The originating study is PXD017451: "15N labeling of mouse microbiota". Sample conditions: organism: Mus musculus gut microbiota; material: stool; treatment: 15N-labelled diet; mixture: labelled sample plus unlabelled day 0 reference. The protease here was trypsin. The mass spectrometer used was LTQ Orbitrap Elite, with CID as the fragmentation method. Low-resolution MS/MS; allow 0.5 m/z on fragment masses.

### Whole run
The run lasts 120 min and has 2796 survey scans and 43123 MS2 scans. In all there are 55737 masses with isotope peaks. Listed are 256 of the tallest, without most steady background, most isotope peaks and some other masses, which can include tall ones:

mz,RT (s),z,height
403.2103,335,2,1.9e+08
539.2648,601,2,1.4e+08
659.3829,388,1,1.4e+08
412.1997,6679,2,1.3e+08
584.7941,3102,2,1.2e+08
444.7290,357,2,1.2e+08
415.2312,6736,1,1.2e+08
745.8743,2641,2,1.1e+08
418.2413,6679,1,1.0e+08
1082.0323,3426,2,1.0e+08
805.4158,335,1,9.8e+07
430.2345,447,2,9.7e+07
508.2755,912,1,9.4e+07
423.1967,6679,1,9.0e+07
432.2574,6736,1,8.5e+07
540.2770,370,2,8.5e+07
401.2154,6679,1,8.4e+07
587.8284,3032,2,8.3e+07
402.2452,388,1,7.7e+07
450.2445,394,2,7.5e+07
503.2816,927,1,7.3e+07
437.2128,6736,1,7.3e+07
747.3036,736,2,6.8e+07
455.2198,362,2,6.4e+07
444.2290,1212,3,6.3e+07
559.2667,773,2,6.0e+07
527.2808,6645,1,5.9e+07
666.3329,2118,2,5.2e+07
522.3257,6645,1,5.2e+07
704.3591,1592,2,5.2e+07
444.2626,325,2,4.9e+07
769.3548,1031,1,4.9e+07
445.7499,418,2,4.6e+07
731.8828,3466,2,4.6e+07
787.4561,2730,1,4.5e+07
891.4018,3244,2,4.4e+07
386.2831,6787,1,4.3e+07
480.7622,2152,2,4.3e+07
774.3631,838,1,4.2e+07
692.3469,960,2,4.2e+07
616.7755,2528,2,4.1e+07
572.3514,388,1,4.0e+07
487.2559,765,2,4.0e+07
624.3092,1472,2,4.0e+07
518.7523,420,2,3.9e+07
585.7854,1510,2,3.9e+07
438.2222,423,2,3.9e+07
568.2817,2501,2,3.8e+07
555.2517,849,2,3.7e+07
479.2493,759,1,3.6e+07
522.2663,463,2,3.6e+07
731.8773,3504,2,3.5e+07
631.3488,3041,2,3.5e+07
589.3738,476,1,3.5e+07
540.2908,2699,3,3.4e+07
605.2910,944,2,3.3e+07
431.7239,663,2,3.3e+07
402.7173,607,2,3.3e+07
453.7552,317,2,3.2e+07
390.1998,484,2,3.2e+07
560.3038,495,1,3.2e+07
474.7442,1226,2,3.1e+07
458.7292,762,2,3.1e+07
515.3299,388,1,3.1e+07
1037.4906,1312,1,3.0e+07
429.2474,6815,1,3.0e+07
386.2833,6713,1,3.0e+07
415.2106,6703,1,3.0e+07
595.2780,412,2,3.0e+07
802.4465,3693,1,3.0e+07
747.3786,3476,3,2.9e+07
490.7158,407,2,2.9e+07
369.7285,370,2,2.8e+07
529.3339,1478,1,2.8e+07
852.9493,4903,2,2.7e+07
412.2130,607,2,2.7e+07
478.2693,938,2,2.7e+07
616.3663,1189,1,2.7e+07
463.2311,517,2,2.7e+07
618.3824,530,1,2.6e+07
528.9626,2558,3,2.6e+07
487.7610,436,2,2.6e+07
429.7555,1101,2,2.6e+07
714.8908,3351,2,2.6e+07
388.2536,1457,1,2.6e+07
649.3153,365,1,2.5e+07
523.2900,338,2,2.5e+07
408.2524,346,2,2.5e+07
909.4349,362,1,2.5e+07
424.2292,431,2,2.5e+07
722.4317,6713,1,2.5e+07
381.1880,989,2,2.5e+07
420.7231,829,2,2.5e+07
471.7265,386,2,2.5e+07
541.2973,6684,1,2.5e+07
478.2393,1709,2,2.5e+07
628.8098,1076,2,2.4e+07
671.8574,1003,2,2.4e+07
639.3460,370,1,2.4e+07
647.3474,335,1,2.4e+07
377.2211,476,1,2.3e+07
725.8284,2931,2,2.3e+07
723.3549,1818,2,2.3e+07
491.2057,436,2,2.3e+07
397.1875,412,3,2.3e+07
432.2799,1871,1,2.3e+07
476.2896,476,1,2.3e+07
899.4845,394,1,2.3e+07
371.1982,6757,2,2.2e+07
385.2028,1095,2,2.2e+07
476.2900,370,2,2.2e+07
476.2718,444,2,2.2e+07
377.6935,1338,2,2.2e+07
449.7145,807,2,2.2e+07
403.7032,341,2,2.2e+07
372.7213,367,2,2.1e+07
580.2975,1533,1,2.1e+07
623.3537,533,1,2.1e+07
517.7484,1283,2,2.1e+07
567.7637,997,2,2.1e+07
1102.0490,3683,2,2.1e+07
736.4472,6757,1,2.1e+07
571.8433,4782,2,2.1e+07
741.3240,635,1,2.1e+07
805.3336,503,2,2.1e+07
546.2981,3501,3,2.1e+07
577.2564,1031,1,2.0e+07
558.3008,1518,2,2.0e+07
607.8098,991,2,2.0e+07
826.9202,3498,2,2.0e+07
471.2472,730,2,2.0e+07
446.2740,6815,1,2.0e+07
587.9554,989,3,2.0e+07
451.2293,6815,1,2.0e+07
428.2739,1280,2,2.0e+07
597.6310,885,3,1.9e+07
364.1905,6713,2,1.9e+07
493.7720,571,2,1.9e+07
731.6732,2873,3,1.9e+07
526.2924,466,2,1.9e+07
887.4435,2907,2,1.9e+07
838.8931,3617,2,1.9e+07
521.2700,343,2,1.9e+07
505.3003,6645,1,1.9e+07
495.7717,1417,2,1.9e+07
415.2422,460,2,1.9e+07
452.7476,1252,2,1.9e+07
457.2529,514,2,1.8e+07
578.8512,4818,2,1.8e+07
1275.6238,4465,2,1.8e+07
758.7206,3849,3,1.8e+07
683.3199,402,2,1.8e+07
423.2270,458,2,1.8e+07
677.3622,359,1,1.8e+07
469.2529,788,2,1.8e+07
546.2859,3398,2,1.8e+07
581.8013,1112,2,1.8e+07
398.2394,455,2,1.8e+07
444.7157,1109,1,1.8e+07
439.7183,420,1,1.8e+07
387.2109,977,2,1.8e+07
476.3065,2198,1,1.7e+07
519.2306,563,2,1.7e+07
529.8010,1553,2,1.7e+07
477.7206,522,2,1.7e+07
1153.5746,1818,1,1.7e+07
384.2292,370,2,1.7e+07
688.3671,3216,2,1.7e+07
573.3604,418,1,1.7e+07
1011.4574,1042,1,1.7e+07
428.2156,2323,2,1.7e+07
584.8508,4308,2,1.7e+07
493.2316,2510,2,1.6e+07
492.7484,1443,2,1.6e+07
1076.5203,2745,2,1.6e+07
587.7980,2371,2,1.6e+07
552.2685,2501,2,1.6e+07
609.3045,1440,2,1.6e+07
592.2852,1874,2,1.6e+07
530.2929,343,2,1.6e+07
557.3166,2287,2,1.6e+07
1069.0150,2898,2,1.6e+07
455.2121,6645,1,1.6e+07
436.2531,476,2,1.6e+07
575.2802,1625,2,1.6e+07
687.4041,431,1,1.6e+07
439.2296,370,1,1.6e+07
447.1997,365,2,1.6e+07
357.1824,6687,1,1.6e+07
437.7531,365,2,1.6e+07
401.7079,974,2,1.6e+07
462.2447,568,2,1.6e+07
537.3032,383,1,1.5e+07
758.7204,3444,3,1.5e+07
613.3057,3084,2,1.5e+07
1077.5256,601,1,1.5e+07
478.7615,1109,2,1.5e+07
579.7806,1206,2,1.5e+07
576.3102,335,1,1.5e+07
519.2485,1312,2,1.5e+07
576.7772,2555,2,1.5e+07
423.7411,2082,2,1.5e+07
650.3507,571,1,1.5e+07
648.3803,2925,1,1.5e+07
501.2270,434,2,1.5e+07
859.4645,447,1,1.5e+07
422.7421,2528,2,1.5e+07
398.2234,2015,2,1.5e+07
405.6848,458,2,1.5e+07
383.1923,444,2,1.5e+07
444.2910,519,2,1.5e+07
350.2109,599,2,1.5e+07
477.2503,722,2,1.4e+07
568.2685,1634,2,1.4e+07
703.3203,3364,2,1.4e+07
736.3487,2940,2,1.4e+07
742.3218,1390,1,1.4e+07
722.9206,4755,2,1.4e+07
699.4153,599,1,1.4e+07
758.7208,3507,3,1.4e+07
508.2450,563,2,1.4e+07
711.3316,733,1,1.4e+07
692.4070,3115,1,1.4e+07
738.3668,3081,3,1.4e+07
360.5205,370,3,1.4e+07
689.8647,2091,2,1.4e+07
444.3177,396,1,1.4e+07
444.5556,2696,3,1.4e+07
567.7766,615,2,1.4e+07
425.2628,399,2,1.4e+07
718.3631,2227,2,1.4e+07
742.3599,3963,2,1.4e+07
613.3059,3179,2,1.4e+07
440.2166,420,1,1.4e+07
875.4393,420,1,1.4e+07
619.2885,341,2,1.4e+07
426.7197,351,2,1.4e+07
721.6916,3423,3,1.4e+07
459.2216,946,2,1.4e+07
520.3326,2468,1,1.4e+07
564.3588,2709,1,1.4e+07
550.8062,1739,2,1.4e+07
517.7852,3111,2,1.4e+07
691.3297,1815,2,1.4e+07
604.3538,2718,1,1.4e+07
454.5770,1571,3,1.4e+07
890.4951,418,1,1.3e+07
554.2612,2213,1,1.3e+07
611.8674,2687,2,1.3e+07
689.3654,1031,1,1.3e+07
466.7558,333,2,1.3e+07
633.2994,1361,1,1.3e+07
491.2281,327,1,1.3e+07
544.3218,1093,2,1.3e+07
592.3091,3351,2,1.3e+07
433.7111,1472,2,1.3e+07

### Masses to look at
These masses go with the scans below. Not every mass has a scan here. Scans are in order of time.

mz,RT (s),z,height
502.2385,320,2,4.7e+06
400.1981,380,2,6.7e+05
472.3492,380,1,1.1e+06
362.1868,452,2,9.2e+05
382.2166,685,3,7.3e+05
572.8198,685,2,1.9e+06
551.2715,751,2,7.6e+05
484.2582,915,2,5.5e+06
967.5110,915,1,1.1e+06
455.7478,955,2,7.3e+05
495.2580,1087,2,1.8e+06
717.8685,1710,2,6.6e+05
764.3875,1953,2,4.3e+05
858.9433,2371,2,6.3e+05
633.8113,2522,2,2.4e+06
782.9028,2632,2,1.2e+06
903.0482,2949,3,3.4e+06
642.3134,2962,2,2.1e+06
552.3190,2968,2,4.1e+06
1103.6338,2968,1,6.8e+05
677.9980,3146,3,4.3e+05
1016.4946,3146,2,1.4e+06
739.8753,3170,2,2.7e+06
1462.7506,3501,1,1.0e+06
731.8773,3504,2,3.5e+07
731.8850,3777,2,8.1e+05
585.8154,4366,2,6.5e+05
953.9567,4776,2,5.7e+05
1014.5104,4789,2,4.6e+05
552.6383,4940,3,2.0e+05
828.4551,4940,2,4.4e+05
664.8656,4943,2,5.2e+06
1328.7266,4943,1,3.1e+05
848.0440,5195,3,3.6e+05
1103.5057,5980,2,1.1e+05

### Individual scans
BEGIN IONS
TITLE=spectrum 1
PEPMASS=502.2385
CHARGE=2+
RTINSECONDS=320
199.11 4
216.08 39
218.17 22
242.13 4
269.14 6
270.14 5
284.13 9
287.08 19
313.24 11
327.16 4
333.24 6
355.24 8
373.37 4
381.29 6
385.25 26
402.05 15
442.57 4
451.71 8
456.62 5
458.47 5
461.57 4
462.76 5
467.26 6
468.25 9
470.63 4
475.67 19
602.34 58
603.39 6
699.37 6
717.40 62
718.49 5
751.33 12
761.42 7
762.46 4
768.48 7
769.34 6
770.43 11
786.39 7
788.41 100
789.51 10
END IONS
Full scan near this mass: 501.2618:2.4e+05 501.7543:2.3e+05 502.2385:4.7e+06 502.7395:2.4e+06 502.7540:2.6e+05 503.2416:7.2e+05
Possible sequences:
#1 TNADTPADAK (very likely, 95%)
Fragment annotation:
b2-NH3: 199.11
b2: 216.08
y2: 218.17
b3-H2O: 269.14
b3: 287.08
y3: 333.24
b4-NH3: 385.25
b4: 402.05
y9^2: 451.71
y6: 602.34
y6 M+1: 603.39
y7-H2O: 699.37
y7: 717.40
y7 M+1: 718.49
b8-H2O: 768.48
y8-H2O: 770.43
b8: 786.39
y8: 788.41
y8 M+1: 789.51

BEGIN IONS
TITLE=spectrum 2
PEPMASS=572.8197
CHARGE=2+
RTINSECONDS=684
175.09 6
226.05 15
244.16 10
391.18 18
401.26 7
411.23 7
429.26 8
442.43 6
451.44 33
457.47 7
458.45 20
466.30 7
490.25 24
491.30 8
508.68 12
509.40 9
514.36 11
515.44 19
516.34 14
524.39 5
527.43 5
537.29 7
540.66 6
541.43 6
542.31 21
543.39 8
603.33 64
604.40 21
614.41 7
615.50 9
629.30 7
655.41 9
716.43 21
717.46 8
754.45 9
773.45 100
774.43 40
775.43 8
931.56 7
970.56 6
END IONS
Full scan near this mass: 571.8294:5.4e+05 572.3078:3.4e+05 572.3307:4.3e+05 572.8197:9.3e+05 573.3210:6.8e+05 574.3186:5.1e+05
Possible sequences:
#1 GADKGILVTDR (near certain, 99%)
Fragment annotation:
y1: 175.09
b3-H2O: 226.05
b3: 244.16
y3: 391.18
a5: 401.26
b5-H2O: 411.23
b5: 429.26
y8-H2O^2: 442.43
y8^2: 451.44
y4: 490.25
y4 M+1: 491.30
y9^2: 508.68
b6-H2O: 524.39
b6: 542.31
b6 M+1: 543.39
y5: 603.33
y5 M+1: 604.40
b7: 655.41
y6: 716.43
y6 M+1: 717.46
b8: 754.45
y7: 773.45
y7 M+1: 774.43
b10: 970.56

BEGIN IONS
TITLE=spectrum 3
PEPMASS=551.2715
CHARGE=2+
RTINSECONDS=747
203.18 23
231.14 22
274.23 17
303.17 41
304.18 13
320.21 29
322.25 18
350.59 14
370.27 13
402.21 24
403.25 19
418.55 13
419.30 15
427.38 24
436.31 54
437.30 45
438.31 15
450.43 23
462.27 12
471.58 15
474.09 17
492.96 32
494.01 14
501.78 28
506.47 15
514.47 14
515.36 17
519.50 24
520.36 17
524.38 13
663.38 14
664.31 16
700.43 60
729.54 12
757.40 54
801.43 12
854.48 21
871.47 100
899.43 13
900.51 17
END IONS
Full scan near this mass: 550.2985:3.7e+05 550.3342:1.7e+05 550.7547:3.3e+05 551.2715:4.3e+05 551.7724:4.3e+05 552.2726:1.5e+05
Possible sequences:
#1 VMNGPQ(+0.98)AEVR (very likely, 95%)
Fragment annotation:
a2: 203.18
b2: 231.14
y2: 274.23
b4: 402.21
y3: 403.25
y8^2: 436.31
y9-H2O^2: 492.96
y9^2: 501.78
y6: 700.43
y7: 757.40
y8: 871.47
a9: 899.43

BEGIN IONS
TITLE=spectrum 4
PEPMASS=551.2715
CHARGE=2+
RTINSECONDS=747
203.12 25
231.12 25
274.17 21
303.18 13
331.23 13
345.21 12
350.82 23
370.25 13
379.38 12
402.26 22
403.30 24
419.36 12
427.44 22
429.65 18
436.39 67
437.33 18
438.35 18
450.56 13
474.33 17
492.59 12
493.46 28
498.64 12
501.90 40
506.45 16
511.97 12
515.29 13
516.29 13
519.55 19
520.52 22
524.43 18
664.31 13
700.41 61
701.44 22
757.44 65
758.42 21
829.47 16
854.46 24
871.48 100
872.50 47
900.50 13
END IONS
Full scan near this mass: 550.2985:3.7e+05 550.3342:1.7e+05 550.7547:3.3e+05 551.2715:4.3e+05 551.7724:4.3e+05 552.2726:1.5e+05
Same precursor as scan 3 and at about the same time. Shared peaks include scan 3's b4, y2, y3, y6, y7, y8, y8^2 and y9^2.
Possible sequences:
#1 VMNGPQ(+0.98)AEVR (very likely, 95%)
Fragment annotation:
a2: 203.12
b2: 231.12
y2: 274.17
b3: 345.21
y6^2: 350.82
y7^2: 379.38
b4: 402.26
y3: 403.30
y8^2: 436.39
y4: 474.33
y9^2: 501.90
y6: 700.41
y6 M+1: 701.44
y7: 757.44
y7 M+1: 758.42
y8-NH3: 854.46
y8: 871.48
y8 M+1: 872.50

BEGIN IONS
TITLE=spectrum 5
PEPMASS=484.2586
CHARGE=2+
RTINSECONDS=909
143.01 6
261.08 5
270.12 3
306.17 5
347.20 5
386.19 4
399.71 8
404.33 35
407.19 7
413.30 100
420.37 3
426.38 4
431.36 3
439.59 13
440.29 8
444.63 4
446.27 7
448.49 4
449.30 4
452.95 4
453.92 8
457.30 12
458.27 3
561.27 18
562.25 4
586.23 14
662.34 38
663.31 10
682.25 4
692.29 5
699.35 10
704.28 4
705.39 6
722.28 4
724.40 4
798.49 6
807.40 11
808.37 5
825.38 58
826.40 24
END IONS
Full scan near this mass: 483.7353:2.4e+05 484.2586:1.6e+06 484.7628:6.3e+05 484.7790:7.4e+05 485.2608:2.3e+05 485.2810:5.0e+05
Possible sequences:
#1 FTGTDVTVK (very likely, 85%)
Fragment annotation:
b3: 306.17
y3: 347.20
b4: 407.19
y4: 446.27
y5: 561.27
y5 M+1: 562.25
y6: 662.34
y6 M+1: 663.31
b7-H2O: 704.28
b7: 722.28

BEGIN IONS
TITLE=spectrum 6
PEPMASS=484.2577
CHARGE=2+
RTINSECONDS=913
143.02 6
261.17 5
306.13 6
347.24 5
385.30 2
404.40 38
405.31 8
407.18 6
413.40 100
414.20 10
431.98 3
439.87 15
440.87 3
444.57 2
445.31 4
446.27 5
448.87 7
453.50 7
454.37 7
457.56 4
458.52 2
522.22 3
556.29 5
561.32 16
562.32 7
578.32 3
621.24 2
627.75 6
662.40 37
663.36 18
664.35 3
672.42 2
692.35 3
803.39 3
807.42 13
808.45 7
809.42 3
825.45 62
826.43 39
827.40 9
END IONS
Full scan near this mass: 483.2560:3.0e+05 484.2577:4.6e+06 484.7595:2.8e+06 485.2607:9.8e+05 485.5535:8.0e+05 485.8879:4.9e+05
The same precursor as scan 5 and at about the same time. Shared peaks include scan 5's b3, b4, y3, y4, y5 and y6.
Possible sequences:
#1 FTGTDVTVK (toss-up, 60%)
Fragment annotation:
b3: 306.13
y3: 347.24
b4: 407.18
y4: 446.27
b5: 522.22
y5: 561.32
y5 M+1: 562.32
b6: 621.24
y6: 662.40
y6 M+1: 663.36

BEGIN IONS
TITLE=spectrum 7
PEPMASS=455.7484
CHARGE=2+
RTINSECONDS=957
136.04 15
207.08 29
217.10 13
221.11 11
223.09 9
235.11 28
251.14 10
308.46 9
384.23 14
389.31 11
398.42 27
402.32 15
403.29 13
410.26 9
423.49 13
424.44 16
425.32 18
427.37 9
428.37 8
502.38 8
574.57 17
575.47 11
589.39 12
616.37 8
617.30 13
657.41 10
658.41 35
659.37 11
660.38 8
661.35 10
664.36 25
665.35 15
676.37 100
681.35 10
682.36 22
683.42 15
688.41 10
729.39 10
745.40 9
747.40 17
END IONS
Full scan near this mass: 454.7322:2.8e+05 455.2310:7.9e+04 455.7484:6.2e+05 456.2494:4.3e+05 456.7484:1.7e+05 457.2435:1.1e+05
Possible sequences: no confident match

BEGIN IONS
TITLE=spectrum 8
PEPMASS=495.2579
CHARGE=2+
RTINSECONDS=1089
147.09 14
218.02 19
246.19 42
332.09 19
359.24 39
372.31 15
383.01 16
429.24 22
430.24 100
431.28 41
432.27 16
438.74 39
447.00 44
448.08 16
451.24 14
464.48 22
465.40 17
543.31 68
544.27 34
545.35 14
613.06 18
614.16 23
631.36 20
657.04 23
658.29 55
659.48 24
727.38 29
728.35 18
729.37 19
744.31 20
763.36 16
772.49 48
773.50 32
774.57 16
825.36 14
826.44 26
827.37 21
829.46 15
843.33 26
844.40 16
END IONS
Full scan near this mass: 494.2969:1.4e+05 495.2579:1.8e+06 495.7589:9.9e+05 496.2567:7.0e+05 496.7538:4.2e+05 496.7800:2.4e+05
Possible sequences:
#1 C(+57.02)GNDIALVK (near certain, 99%)
Fragment annotation:
y1: 147.09
b2: 218.02
y2: 246.19
b3: 332.09
y3: 359.24
y4: 430.24
b4: 447.00
b4 M+1: 448.08
y5: 543.31
b6-NH3: 614.16
b6: 631.36
y6: 658.29
y6 M+1: 659.48
b7: 744.31
y7: 772.49
b8-H2O: 825.36
b8-NH3: 826.44
y8: 829.46
b8: 843.33
b8 M+1: 844.40

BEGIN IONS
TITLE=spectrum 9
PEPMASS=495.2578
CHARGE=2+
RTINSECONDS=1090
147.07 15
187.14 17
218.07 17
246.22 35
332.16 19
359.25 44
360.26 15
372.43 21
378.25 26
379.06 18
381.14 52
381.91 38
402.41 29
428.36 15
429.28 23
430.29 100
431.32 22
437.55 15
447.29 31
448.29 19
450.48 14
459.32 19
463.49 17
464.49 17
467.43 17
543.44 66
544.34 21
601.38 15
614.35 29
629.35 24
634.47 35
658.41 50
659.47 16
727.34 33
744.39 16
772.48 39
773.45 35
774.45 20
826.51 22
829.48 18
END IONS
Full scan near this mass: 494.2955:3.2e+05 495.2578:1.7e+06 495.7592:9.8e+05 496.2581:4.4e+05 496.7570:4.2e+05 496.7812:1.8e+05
Same precursor as scan 8 and at about the same time. Shared peaks include that scan's y1, y2, y3, y4, y5, y6, y7 and y8.
Possible sequences:
#1 C(+57.02)GNDIALVK (near certain, 99%)
Fragment annotation:
y1: 147.07
b2: 218.07
y2: 246.22
b3: 332.16
y3: 359.25
y3 M+1: 360.26
y4: 430.29
y4 M+1: 431.32
b4: 447.29
y5: 543.44
y5 M+1: 544.34
b6-NH3: 614.35
y6: 658.41
y6 M+1: 659.47
b7-NH3: 727.34
b7: 744.39
y7: 772.48
y8: 829.48

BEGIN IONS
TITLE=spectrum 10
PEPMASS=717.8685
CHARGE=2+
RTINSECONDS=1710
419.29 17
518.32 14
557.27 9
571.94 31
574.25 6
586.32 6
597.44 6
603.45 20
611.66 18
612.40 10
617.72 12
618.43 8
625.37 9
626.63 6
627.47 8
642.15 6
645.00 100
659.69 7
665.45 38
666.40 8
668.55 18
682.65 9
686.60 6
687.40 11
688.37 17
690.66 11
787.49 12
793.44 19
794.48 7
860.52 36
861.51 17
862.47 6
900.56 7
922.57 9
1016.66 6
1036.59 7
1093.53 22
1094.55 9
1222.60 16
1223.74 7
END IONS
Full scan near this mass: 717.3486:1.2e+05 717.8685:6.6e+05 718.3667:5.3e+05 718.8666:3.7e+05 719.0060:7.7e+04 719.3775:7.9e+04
Possible sequences:
#1 VLEGNEQFVNSAK (near certain, 99%)
Fragment annotation:
y4: 419.29
y5: 518.32
b6-NH3: 625.37
y6: 665.45
y6 M+1: 666.40
y12^2: 668.55
y7: 793.44
y7 M+1: 794.48
b8-NH3: 900.56
y8: 922.57
b9: 1016.66
y9: 1036.59
y10: 1093.53
y10 M+1: 1094.55
y11: 1222.60
y11 M+1: 1223.74

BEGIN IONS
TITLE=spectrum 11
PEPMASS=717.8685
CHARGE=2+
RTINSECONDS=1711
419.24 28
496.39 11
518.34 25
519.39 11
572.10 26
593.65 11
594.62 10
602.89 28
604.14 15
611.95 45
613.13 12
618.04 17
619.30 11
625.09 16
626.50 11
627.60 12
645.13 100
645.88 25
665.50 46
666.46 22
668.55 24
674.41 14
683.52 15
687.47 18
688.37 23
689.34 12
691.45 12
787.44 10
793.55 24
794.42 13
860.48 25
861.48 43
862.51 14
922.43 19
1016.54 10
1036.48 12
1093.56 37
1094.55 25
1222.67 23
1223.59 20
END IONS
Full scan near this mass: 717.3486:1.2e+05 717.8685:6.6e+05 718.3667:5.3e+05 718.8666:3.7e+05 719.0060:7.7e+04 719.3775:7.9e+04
The same precursor as scan 10 and at about the same time. Recurring here: scan 10's y5, y6, y7, y8, y9, y10, y11 and y12^2.
Possible sequences:
#1 VLEGNEQFVNSAK (near certain, 99%)
Fragment annotation:
y4: 419.24
b5-NH3: 496.39
y5: 518.34
y5 M+1: 519.39
y11^2: 611.95
y6: 665.50
y6 M+1: 666.46
y12^2: 668.55
y7: 793.55
y7 M+1: 794.42
y8: 922.43
b9: 1016.54
y9: 1036.48
y10: 1093.56
y10 M+1: 1094.55
y11: 1222.67
y11 M+1: 1223.59

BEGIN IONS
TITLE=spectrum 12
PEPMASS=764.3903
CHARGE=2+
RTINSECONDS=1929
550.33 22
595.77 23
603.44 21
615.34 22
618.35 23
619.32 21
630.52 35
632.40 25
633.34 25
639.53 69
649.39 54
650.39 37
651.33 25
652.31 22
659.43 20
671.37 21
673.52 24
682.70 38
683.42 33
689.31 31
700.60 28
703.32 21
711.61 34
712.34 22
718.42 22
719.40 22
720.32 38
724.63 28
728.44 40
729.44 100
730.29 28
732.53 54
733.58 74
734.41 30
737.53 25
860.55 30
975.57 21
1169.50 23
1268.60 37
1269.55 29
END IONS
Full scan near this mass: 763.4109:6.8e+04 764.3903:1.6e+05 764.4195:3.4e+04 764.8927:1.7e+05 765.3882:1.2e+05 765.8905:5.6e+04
Possible sequences:
#1 YSSNTDKEMLVLK (near certain, 99%)
Fragment annotation:
y10^2: 595.77
y5: 603.44
y11^2: 639.53
y6: 732.53
y7: 860.55
y8: 975.57
b10: 1169.50
b11: 1268.60
b11 M+1: 1269.55

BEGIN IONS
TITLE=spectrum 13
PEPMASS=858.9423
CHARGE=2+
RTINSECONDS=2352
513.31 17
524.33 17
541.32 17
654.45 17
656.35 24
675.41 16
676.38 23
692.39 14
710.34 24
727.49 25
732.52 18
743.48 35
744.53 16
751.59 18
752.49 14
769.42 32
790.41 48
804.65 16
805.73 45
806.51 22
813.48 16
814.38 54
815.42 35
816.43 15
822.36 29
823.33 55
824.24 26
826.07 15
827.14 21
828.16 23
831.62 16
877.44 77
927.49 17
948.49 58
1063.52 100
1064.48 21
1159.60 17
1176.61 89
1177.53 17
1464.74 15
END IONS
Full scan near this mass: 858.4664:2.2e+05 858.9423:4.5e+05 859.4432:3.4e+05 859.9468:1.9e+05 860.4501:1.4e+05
Possible sequences:
#1 LANEILDASNNTGSAVK (very likely, 90%)
Fragment annotation:
a5: 513.31
b5-NH3: 524.33
b5: 541.32
b6: 654.45
y7: 676.38
y14^2: 710.34
b7: 769.42
y8: 790.41
b8-H2O: 822.36
y9: 877.44
b9: 927.49
y10: 948.49
y11: 1063.52
y11 M+1: 1064.48
y12-NH3: 1159.60
y12: 1176.61
y12 M+1: 1177.53

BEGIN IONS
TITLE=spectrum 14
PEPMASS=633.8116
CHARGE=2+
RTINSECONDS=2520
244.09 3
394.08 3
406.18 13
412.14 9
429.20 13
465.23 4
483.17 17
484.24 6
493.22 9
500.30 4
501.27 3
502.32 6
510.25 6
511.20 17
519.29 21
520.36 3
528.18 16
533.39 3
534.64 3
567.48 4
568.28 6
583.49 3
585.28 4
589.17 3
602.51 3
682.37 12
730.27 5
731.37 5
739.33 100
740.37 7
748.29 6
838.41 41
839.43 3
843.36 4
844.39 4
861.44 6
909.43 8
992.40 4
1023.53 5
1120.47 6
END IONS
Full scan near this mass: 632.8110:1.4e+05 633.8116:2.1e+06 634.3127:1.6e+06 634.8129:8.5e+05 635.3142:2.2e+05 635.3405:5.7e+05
Possible sequences:
#1 GGENAVGYLMQK (near certain, 99%)
Fragment annotation:
b3: 244.09
y3: 406.18
b5-NH3: 412.14
b5: 429.20
a6: 500.30
y4-NH3: 502.32
b6-H2O: 510.25
b6-NH3: 511.20
y4: 519.29
y4 M+1: 520.36
b6: 528.18
b7: 585.28
y5: 682.37
b8-H2O: 730.27
y6: 739.33
y6 M+1: 740.37
b8: 748.29
y7: 838.41
y7 M+1: 839.43
b9-H2O: 843.36
b9-NH3: 844.39
b9: 861.44
y8: 909.43
b10: 992.40
y9: 1023.53
b11: 1120.47

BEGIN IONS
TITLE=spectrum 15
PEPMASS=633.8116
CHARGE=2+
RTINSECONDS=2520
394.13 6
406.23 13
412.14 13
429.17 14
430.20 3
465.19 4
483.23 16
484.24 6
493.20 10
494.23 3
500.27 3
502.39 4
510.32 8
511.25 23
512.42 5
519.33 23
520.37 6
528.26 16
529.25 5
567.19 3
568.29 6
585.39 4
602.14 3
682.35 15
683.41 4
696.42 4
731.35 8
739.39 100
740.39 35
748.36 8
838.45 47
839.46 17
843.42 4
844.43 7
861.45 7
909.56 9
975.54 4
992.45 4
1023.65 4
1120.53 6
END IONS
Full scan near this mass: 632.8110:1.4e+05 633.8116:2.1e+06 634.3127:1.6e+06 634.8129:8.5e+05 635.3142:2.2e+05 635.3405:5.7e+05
The same precursor as scan 14 and at about the same time. Shared peaks include scan 14's b11, y3, y4, y5, y6, y7, y8 and y9.
Possible sequences:
#1 GGENAVGYLMQK (near certain, 99%)
Fragment annotation:
y3: 406.23
b5-NH3: 412.14
b5: 429.17
b5 M+1: 430.20
a6: 500.27
b6-H2O: 510.32
b6-NH3: 511.25
y4: 519.33
y4 M+1: 520.37
b6: 528.26
b6 M+1: 529.25
b7-H2O: 567.19
b7-NH3: 568.29
b7: 585.39
y5: 682.35
y5 M+1: 683.41
b8-NH3: 731.35
y6: 739.39
y6 M+1: 740.39
b8: 748.36
y7: 838.45
y7 M+1: 839.46
b9-H2O: 843.42
b9-NH3: 844.43
b9: 861.45
y8: 909.56
b10-NH3: 975.54
b10: 992.45
y9: 1023.65
b11: 1120.53

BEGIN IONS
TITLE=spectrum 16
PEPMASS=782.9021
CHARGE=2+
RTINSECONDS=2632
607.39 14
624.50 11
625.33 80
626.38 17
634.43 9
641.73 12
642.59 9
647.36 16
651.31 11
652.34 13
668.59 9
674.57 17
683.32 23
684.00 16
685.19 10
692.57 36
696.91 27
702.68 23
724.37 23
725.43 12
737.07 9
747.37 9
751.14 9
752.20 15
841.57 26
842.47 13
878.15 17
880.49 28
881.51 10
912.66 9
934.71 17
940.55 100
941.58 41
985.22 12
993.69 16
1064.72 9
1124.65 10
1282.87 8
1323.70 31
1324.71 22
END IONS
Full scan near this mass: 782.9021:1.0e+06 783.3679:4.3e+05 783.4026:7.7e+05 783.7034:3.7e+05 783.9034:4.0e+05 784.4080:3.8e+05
Possible sequences:
#1 LQSGDALRVPSGTTY (near certain, 99%)
Fragment annotation:
y6: 625.33
y6 M+1: 626.38
b14^2: 692.57
y7: 724.37
y7 M+1: 725.43
b8: 841.57
b8 M+1: 842.47
y8: 880.49
y8 M+1: 881.51
b9: 940.55
b9 M+1: 941.58
y9: 993.69
y10: 1064.72
b11: 1124.65
y13: 1323.70
y13 M+1: 1324.71

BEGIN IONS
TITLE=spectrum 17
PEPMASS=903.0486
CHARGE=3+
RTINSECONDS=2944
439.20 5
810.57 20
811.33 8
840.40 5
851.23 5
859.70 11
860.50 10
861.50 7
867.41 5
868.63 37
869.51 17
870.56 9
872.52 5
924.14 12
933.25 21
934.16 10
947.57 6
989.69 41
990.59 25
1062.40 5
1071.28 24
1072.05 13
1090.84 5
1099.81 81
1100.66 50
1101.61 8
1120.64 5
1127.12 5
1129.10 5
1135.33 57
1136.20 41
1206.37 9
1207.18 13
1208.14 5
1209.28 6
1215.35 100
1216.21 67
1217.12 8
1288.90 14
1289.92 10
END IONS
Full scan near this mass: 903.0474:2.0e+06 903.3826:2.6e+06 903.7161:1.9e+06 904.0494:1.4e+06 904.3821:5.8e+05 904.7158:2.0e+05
Possible sequences: unassigned

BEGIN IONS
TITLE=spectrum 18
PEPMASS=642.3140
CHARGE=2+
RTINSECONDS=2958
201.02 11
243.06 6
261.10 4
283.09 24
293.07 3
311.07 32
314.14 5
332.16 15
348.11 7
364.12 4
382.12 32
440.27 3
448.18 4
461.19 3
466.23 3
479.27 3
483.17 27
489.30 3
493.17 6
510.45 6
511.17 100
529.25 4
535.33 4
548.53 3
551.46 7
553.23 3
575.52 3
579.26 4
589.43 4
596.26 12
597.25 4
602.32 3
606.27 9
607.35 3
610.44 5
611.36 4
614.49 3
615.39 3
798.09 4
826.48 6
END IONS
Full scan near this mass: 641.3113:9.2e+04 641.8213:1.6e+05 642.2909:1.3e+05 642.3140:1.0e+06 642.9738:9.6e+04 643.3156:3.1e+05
Possible sequences: no peptide assigned

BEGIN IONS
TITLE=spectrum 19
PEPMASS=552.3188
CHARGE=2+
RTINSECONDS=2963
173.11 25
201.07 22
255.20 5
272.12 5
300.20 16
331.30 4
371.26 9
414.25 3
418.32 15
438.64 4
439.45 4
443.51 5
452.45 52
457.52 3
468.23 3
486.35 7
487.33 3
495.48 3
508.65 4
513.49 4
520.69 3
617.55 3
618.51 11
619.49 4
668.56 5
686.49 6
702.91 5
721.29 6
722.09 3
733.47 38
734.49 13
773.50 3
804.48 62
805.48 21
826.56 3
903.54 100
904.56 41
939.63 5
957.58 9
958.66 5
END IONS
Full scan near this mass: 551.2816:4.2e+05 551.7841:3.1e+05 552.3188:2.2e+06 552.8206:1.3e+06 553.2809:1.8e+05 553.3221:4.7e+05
Possible sequences:
#1 SIVADSLSAIK (near certain, 99%)
Fragment annotation:
a2: 173.11
b2: 201.07
b3: 300.20
y3: 331.30
b4: 371.26
y4: 418.32
y9^2: 452.45
b5-H2O: 468.23
b5: 486.35
y5-H2O: 513.49
y6: 618.51
y6 M+1: 619.49
b7-H2O: 668.56
b7: 686.49
y7: 733.47
y7 M+1: 734.49
b8: 773.50
y8: 804.48
y8 M+1: 805.48
b9-H2O: 826.56
y9: 903.54
y9 M+1: 904.56
b10-H2O: 939.63
b10: 957.58
b10 M+1: 958.66

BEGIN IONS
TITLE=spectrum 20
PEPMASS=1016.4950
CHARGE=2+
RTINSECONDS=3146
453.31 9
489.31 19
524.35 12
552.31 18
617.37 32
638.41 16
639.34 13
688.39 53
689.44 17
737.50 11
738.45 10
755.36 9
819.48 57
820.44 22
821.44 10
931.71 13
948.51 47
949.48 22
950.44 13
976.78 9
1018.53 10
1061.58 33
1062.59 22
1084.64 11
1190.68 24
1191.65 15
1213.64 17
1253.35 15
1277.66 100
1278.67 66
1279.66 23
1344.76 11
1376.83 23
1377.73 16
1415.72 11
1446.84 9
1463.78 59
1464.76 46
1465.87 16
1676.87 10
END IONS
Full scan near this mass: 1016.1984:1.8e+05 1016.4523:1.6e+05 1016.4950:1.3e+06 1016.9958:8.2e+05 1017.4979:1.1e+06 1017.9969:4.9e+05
Possible sequences:
#1 AVNAGGVSVSELEMAQNAER (near certain, 99%)
Fragment annotation:
b6-NH3: 453.31
y4: 489.31
b7-NH3: 552.31
y5: 617.37
b8-H2O: 638.41
y6: 688.39
y6 M+1: 689.44
b9-H2O: 737.50
b9: 755.36
y7: 819.48
y7 M+1: 820.44
y18^2: 931.71
y8: 948.51
y8 M+1: 949.48
y9: 1061.58
y9 M+1: 1062.59
b12: 1084.64
y10: 1190.68
y10 M+1: 1191.65
b13: 1213.64
y11: 1277.66
y11 M+1: 1278.67
b14: 1344.76
y12: 1376.83
y12 M+1: 1377.73
b15: 1415.72
y13: 1463.78
y13 M+1: 1464.76
y16: 1676.87

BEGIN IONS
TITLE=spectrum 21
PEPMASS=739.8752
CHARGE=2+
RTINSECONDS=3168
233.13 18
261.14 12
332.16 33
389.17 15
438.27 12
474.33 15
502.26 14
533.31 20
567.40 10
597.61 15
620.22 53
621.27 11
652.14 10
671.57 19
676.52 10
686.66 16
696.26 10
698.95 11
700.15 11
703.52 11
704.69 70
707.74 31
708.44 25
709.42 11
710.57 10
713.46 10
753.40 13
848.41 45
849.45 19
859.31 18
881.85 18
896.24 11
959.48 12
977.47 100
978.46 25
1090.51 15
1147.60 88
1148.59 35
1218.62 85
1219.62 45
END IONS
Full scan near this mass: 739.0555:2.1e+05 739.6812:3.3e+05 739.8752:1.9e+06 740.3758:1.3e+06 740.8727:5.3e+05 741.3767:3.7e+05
Possible sequences:
#1 M(+15.99)IAGLEDISSGELK (near certain, 99%)
Fragment annotation:
a2: 233.13
b2: 261.14
b3: 332.16
b4 or y3: 389.17
a5: 474.33
b5: 502.26
y5: 533.31
y6: 620.22
y6 M+1: 621.27
y8: 848.41
y8 M+1: 849.45
b8: 859.31
y9-H2O: 959.48
y9: 977.47
y9 M+1: 978.46
y10 or b11: 1090.51
y11: 1147.60
y11 M+1: 1148.59
y12: 1218.62

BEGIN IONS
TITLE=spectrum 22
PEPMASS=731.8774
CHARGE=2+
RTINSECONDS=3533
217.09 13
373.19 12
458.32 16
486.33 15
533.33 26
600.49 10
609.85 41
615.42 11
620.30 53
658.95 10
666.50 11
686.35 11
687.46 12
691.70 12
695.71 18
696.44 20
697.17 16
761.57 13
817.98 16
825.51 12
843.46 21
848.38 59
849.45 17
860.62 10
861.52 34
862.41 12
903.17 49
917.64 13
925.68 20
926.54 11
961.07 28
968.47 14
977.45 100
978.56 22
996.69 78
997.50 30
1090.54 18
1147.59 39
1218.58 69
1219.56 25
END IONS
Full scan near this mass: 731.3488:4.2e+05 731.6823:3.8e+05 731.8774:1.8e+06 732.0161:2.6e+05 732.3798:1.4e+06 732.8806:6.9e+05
Relative to scan 21, this peptide measures about 16.00 Da lighter. The peaks in common include that scan's y5, y6, y8, y9, y11 and y12. Moved by the same mass: scan 21's b5 to 486.33, b8 to 843.46.
Possible sequences:
#1 MIAGLEDISSGELK (near certain, 99%)
Fragment annotation:
a2: 217.09
b4: 373.19
a5: 458.32
b5: 486.33
y5: 533.33
y12^2: 609.85
b6: 615.42
y6: 620.30
y13^2: 666.50
b8: 843.46
y8: 848.38
y8 M+1: 849.45
y9: 977.45
y9 M+1: 978.56
y10: 1090.54
y11: 1147.59
y12: 1218.58
y12 M+1: 1219.56

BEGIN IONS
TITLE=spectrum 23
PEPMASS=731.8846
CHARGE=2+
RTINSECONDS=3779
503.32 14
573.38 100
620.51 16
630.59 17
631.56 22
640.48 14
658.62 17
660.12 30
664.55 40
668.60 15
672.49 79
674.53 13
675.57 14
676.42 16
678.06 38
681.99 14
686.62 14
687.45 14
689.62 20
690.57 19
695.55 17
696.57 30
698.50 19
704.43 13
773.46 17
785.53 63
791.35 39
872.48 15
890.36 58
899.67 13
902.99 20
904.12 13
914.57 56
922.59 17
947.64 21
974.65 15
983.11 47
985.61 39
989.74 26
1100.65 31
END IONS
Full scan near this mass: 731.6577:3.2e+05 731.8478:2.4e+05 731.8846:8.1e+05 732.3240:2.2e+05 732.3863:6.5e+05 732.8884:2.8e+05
Possible sequences:
#1 SGAFDAEIVPVMVK (near certain, 99%)
Fragment annotation:
y5: 573.38
y12^2: 660.12
y6: 672.49
b8-H2O: 773.46
y7: 785.53
b8: 791.35
b9-H2O: 872.48
b9: 890.36
y8: 914.57
y9: 985.61
y10: 1100.65

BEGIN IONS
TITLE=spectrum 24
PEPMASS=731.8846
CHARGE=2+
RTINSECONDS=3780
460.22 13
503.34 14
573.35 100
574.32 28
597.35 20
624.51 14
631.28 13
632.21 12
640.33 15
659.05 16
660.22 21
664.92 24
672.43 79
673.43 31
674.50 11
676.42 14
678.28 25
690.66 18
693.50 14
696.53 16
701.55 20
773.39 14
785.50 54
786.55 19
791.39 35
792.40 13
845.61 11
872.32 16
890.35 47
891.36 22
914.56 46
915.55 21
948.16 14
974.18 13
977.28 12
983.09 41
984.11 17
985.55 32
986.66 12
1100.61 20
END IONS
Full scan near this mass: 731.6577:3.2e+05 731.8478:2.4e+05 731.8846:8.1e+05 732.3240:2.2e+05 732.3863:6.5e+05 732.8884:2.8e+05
The same precursor as scan 23 and at about the same time. The peaks in common include that scan's b8, b9, y5, y6, y7, y8, y9 and y10.
Possible sequences:
#1 SGAFDAEIVPVMVK (near certain, 99%)
Fragment annotation:
b5-H2O: 460.22
y5: 573.35
y5 M+1: 574.32
y11^2: 624.51
b7-H2O: 660.22
y6: 672.43
y6 M+1: 673.43
b7: 678.28
b8-H2O: 773.39
y7: 785.50
y7 M+1: 786.55
b8: 791.39
b8 M+1: 792.40
b9: 890.35
b9 M+1: 891.36
y8: 914.56
y8 M+1: 915.55
y9: 985.55
y9 M+1: 986.66
y10: 1100.61

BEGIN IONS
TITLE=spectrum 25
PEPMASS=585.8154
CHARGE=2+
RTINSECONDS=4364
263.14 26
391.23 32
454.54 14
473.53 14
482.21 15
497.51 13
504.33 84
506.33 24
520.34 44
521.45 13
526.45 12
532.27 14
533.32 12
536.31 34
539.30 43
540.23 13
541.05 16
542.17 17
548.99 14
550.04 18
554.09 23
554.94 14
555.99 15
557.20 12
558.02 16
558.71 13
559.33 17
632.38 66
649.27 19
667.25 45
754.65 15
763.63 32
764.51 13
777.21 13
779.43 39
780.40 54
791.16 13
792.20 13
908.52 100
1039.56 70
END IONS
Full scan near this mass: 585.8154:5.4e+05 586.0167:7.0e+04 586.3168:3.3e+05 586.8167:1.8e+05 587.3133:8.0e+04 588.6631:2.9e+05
Possible sequences:
#1 KYVIGAFEML (near certain, 99%)
Fragment annotation:
y2: 263.14
b3: 391.23
b4: 504.33
b9^2: 520.34
y4: 539.30
y4 M+1: 540.23
b6: 632.38
y6-H2O: 649.27
y6: 667.25
b7: 779.43
y7: 780.40
b8: 908.52
b9: 1039.56

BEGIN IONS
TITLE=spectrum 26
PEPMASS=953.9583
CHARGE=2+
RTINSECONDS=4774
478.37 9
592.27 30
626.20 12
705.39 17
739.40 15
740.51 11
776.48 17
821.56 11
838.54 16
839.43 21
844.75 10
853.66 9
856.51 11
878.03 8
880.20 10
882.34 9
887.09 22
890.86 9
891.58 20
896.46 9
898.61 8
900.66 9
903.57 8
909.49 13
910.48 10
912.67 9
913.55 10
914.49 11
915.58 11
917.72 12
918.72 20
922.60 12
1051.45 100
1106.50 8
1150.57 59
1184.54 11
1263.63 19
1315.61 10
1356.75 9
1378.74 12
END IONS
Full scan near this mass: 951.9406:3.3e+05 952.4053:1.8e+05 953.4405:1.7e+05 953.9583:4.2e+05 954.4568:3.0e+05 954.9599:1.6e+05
Possible sequences:
#1 EALNTDLVC(+57.02)DAINTAMR (near certain, 99%)
Fragment annotation:
y4: 478.37
y5: 592.27
y6: 705.39
b7-H2O: 739.40
y7: 776.48
b8-H2O: 838.54
b8-NH3: 839.43
b8: 856.51
y8: 891.58
y9: 1051.45
y10: 1150.57
b11-H2O: 1184.54
y11: 1263.63
b12: 1315.61
y12: 1378.74

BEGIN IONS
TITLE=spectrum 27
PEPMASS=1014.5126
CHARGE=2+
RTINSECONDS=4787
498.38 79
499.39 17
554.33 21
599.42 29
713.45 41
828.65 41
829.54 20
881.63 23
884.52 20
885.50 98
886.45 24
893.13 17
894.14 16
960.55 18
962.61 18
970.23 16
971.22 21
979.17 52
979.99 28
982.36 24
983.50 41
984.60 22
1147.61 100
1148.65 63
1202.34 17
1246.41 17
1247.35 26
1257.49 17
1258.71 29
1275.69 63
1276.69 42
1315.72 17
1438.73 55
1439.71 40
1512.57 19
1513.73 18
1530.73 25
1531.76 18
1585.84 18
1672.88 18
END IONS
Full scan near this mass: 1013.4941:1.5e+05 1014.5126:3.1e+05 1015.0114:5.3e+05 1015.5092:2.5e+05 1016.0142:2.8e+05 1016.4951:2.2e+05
Possible sequences:
#1 ELLSFYQFDGDNTPIIR (near certain, 99%)
Fragment annotation:
y4: 498.38
y4 M+1: 499.39
y5: 599.42
y6: 713.45
y7: 828.65
y7 M+1: 829.54
b7: 881.63
y15-H2O^2: 884.52
y8: 885.50
y8 M+1: 886.45
y9-NH3: 983.50
y9-NH3 M+1: 984.60
y10: 1147.61
y10 M+1: 1148.65
y11-NH3: 1258.71
y11: 1275.69
y11 M+1: 1276.69
b11: 1315.72
y12: 1438.73
y12 M+1: 1439.71
b13: 1530.73
b13 M+1: 1531.76
y13: 1585.84
y14: 1672.88

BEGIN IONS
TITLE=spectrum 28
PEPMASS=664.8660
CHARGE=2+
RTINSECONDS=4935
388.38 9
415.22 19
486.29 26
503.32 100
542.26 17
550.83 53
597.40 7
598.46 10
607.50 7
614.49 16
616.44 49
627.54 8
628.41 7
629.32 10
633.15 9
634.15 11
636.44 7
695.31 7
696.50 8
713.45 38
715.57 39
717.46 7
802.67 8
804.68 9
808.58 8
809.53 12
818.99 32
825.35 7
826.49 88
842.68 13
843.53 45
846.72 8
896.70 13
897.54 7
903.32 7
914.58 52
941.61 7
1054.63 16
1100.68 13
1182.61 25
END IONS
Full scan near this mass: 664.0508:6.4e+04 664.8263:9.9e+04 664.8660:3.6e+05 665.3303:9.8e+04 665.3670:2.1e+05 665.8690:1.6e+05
Possible sequences:
#1 DLWAQVLDLQK (near certain, 99%)
Fragment annotation:
y3: 388.38
b3: 415.22
b4: 486.29
y4: 503.32
y9^2: 550.83
b5-NH3: 597.40
y5-H2O or y10-H2O^2: 598.46
y10^2: 607.50
b5: 614.49
y5: 616.44
b6-H2O: 695.31
b6: 713.45
y6: 715.57
b7-H2O: 808.58
b7-NH3: 809.53
b7: 826.49
y7: 843.53
y8: 914.58
b8: 941.61
b9: 1054.63
y9: 1100.68
b10: 1182.61

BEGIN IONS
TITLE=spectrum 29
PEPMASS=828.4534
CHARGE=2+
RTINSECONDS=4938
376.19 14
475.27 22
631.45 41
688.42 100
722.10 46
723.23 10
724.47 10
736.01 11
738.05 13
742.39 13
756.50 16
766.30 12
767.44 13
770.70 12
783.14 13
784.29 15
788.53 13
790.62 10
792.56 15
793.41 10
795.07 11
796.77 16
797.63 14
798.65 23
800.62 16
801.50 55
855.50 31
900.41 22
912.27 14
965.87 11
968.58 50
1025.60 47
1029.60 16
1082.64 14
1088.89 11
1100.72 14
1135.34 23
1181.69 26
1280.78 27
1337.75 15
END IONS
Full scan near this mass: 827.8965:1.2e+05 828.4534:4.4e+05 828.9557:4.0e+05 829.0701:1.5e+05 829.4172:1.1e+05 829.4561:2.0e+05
Possible sequences:
#1 LAEELAEVLGGVVGGSR (near certain, 99%)
Fragment annotation:
y4: 376.19
y5: 475.27
y7: 631.45
y8: 688.42
b7: 756.50
y9: 801.50
b8: 855.50
b9: 968.58
b10: 1025.60
y11: 1029.60
b11: 1082.64
y12: 1100.72
b12: 1181.69
b13: 1280.78
b14: 1337.75

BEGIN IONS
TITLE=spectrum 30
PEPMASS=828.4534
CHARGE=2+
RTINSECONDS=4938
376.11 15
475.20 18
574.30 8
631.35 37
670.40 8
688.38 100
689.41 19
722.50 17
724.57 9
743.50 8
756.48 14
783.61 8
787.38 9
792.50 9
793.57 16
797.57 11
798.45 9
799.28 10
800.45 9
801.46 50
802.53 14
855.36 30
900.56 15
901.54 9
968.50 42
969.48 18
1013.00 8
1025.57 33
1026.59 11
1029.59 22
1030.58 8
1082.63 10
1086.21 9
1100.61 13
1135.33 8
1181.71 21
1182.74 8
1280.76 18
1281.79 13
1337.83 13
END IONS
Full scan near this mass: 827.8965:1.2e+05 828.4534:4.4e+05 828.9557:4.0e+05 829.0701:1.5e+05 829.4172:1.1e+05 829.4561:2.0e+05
The same precursor as scan 29 and at about the same time. The peaks in common include scan 29's b14, y4, y5, y7, y8, y9, y11 and y12.
Possible sequences:
#1 LAEELAEVLGGVVGGSR (near certain, 99%)
Fragment annotation:
y4: 376.11
y5: 475.20
y6: 574.30
y7: 631.35
y8-H2O: 670.40
y8: 688.38
y8 M+1: 689.41
b7: 756.48
y9: 801.46
y9 M+1: 802.53
b8: 855.36
y10: 900.56
y10 M+1: 901.54
b9: 968.50
b9 M+1: 969.48
b10: 1025.57
b10 M+1: 1026.59
y11: 1029.59
y11 M+1: 1030.58
b11: 1082.63
y12: 1100.61
b12: 1181.71
b12 M+1: 1182.74
b13: 1280.76
b13 M+1: 1281.79
b14: 1337.83

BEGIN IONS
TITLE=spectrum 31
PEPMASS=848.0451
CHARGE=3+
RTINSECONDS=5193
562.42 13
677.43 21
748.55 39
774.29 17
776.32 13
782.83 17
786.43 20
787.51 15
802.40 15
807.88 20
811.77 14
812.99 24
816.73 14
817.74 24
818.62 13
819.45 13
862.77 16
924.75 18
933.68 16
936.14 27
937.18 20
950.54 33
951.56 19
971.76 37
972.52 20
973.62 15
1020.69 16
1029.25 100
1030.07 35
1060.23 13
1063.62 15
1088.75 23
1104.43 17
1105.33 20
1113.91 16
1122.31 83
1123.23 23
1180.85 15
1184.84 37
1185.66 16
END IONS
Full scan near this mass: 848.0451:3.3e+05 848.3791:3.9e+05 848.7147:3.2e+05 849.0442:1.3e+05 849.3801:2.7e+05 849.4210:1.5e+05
Possible sequences:
#1 DALWDAFNDYHMITTADNIC(+57.02)R (near certain, 99%)
Fragment annotation:
y4: 562.42
y5: 677.43
y6: 748.55
y19^3: 786.43
b7: 819.45
y14^2: 862.77
b16-H2O^2: 924.75
b16^2 or b8: 933.68
y15^2: 936.14
y8: 950.54
y8 M+1: 951.56
y16^2: 971.76
y17^2: 1029.25
y9: 1063.62
y18^2: 1122.31
b20^2: 1184.84

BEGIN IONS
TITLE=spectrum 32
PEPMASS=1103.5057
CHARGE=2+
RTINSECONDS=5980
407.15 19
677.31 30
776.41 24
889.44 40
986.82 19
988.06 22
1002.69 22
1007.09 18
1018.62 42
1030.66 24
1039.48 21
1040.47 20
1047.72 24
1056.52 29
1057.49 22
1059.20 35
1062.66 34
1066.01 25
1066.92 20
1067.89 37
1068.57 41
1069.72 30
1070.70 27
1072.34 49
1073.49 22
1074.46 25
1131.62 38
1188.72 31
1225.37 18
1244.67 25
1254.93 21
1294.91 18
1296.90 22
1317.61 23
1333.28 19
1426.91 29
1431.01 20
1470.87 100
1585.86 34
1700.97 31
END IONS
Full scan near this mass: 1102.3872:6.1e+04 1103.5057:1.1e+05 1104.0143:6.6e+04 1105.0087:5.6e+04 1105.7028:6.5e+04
Possible sequences:
#1 C(+57.02)DMVDDPELLELVEMEIR (near certain, 99%)
Fragment annotation:
b3: 407.15
y5: 677.31
y6: 776.41
y7: 889.44
y8: 1018.62
y9: 1131.62
b10: 1188.72
y10: 1244.67
b11: 1317.61
y12: 1470.87
y13: 1585.86
y14: 1700.97

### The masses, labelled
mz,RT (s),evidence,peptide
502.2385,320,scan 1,TNADTPADAK
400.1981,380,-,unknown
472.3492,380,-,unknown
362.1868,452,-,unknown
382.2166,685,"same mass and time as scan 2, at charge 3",GADKGILVTDR
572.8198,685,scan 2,GADKGILVTDR
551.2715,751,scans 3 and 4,VMNGPQ(+0.98)AEVR
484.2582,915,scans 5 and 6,FTGTDVTVK
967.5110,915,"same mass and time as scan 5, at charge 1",FTGTDVTVK
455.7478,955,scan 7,unknown
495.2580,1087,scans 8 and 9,C(+57.02)GNDIALVK
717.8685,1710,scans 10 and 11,VLEGNEQFVNSAK
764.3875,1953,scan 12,YSSNTDKEMLVLK
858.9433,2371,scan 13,LANEILDASNNTGSAVK
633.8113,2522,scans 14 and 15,GGENAVGYLMQK
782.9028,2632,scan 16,LQSGDALRVPSGTTY
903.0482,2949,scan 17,unknown
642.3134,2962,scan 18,unknown
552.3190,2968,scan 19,SIVADSLSAIK
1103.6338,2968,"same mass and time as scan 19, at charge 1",SIVADSLSAIK
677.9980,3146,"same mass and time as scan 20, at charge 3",AVNAGGVSVSELEMAQNAER
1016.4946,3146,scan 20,AVNAGGVSVSELEMAQNAER
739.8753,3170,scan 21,M(+15.99)IAGLEDISSGELK
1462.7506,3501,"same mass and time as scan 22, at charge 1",MIAGLEDISSGELK
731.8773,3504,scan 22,MIAGLEDISSGELK
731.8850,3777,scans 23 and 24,SGAFDAEIVPVMVK
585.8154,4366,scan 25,KYVIGAFEML
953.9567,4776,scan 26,EALNTDLVC(+57.02)DAINTAMR
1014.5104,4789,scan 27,ELLSFYQFDGDNTPIIR
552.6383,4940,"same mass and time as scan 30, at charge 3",LAEELAEVLGGVVGGSR
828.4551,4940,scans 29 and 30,LAEELAEVLGGVVGGSR
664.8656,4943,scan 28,DLWAQVLDLQK
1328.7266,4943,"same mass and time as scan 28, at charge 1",DLWAQVLDLQK
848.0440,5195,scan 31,DALWDAFNDYHMITTADNIC(+57.02)R
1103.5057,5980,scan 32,C(+57.02)DMVDDPELLELVEMEIR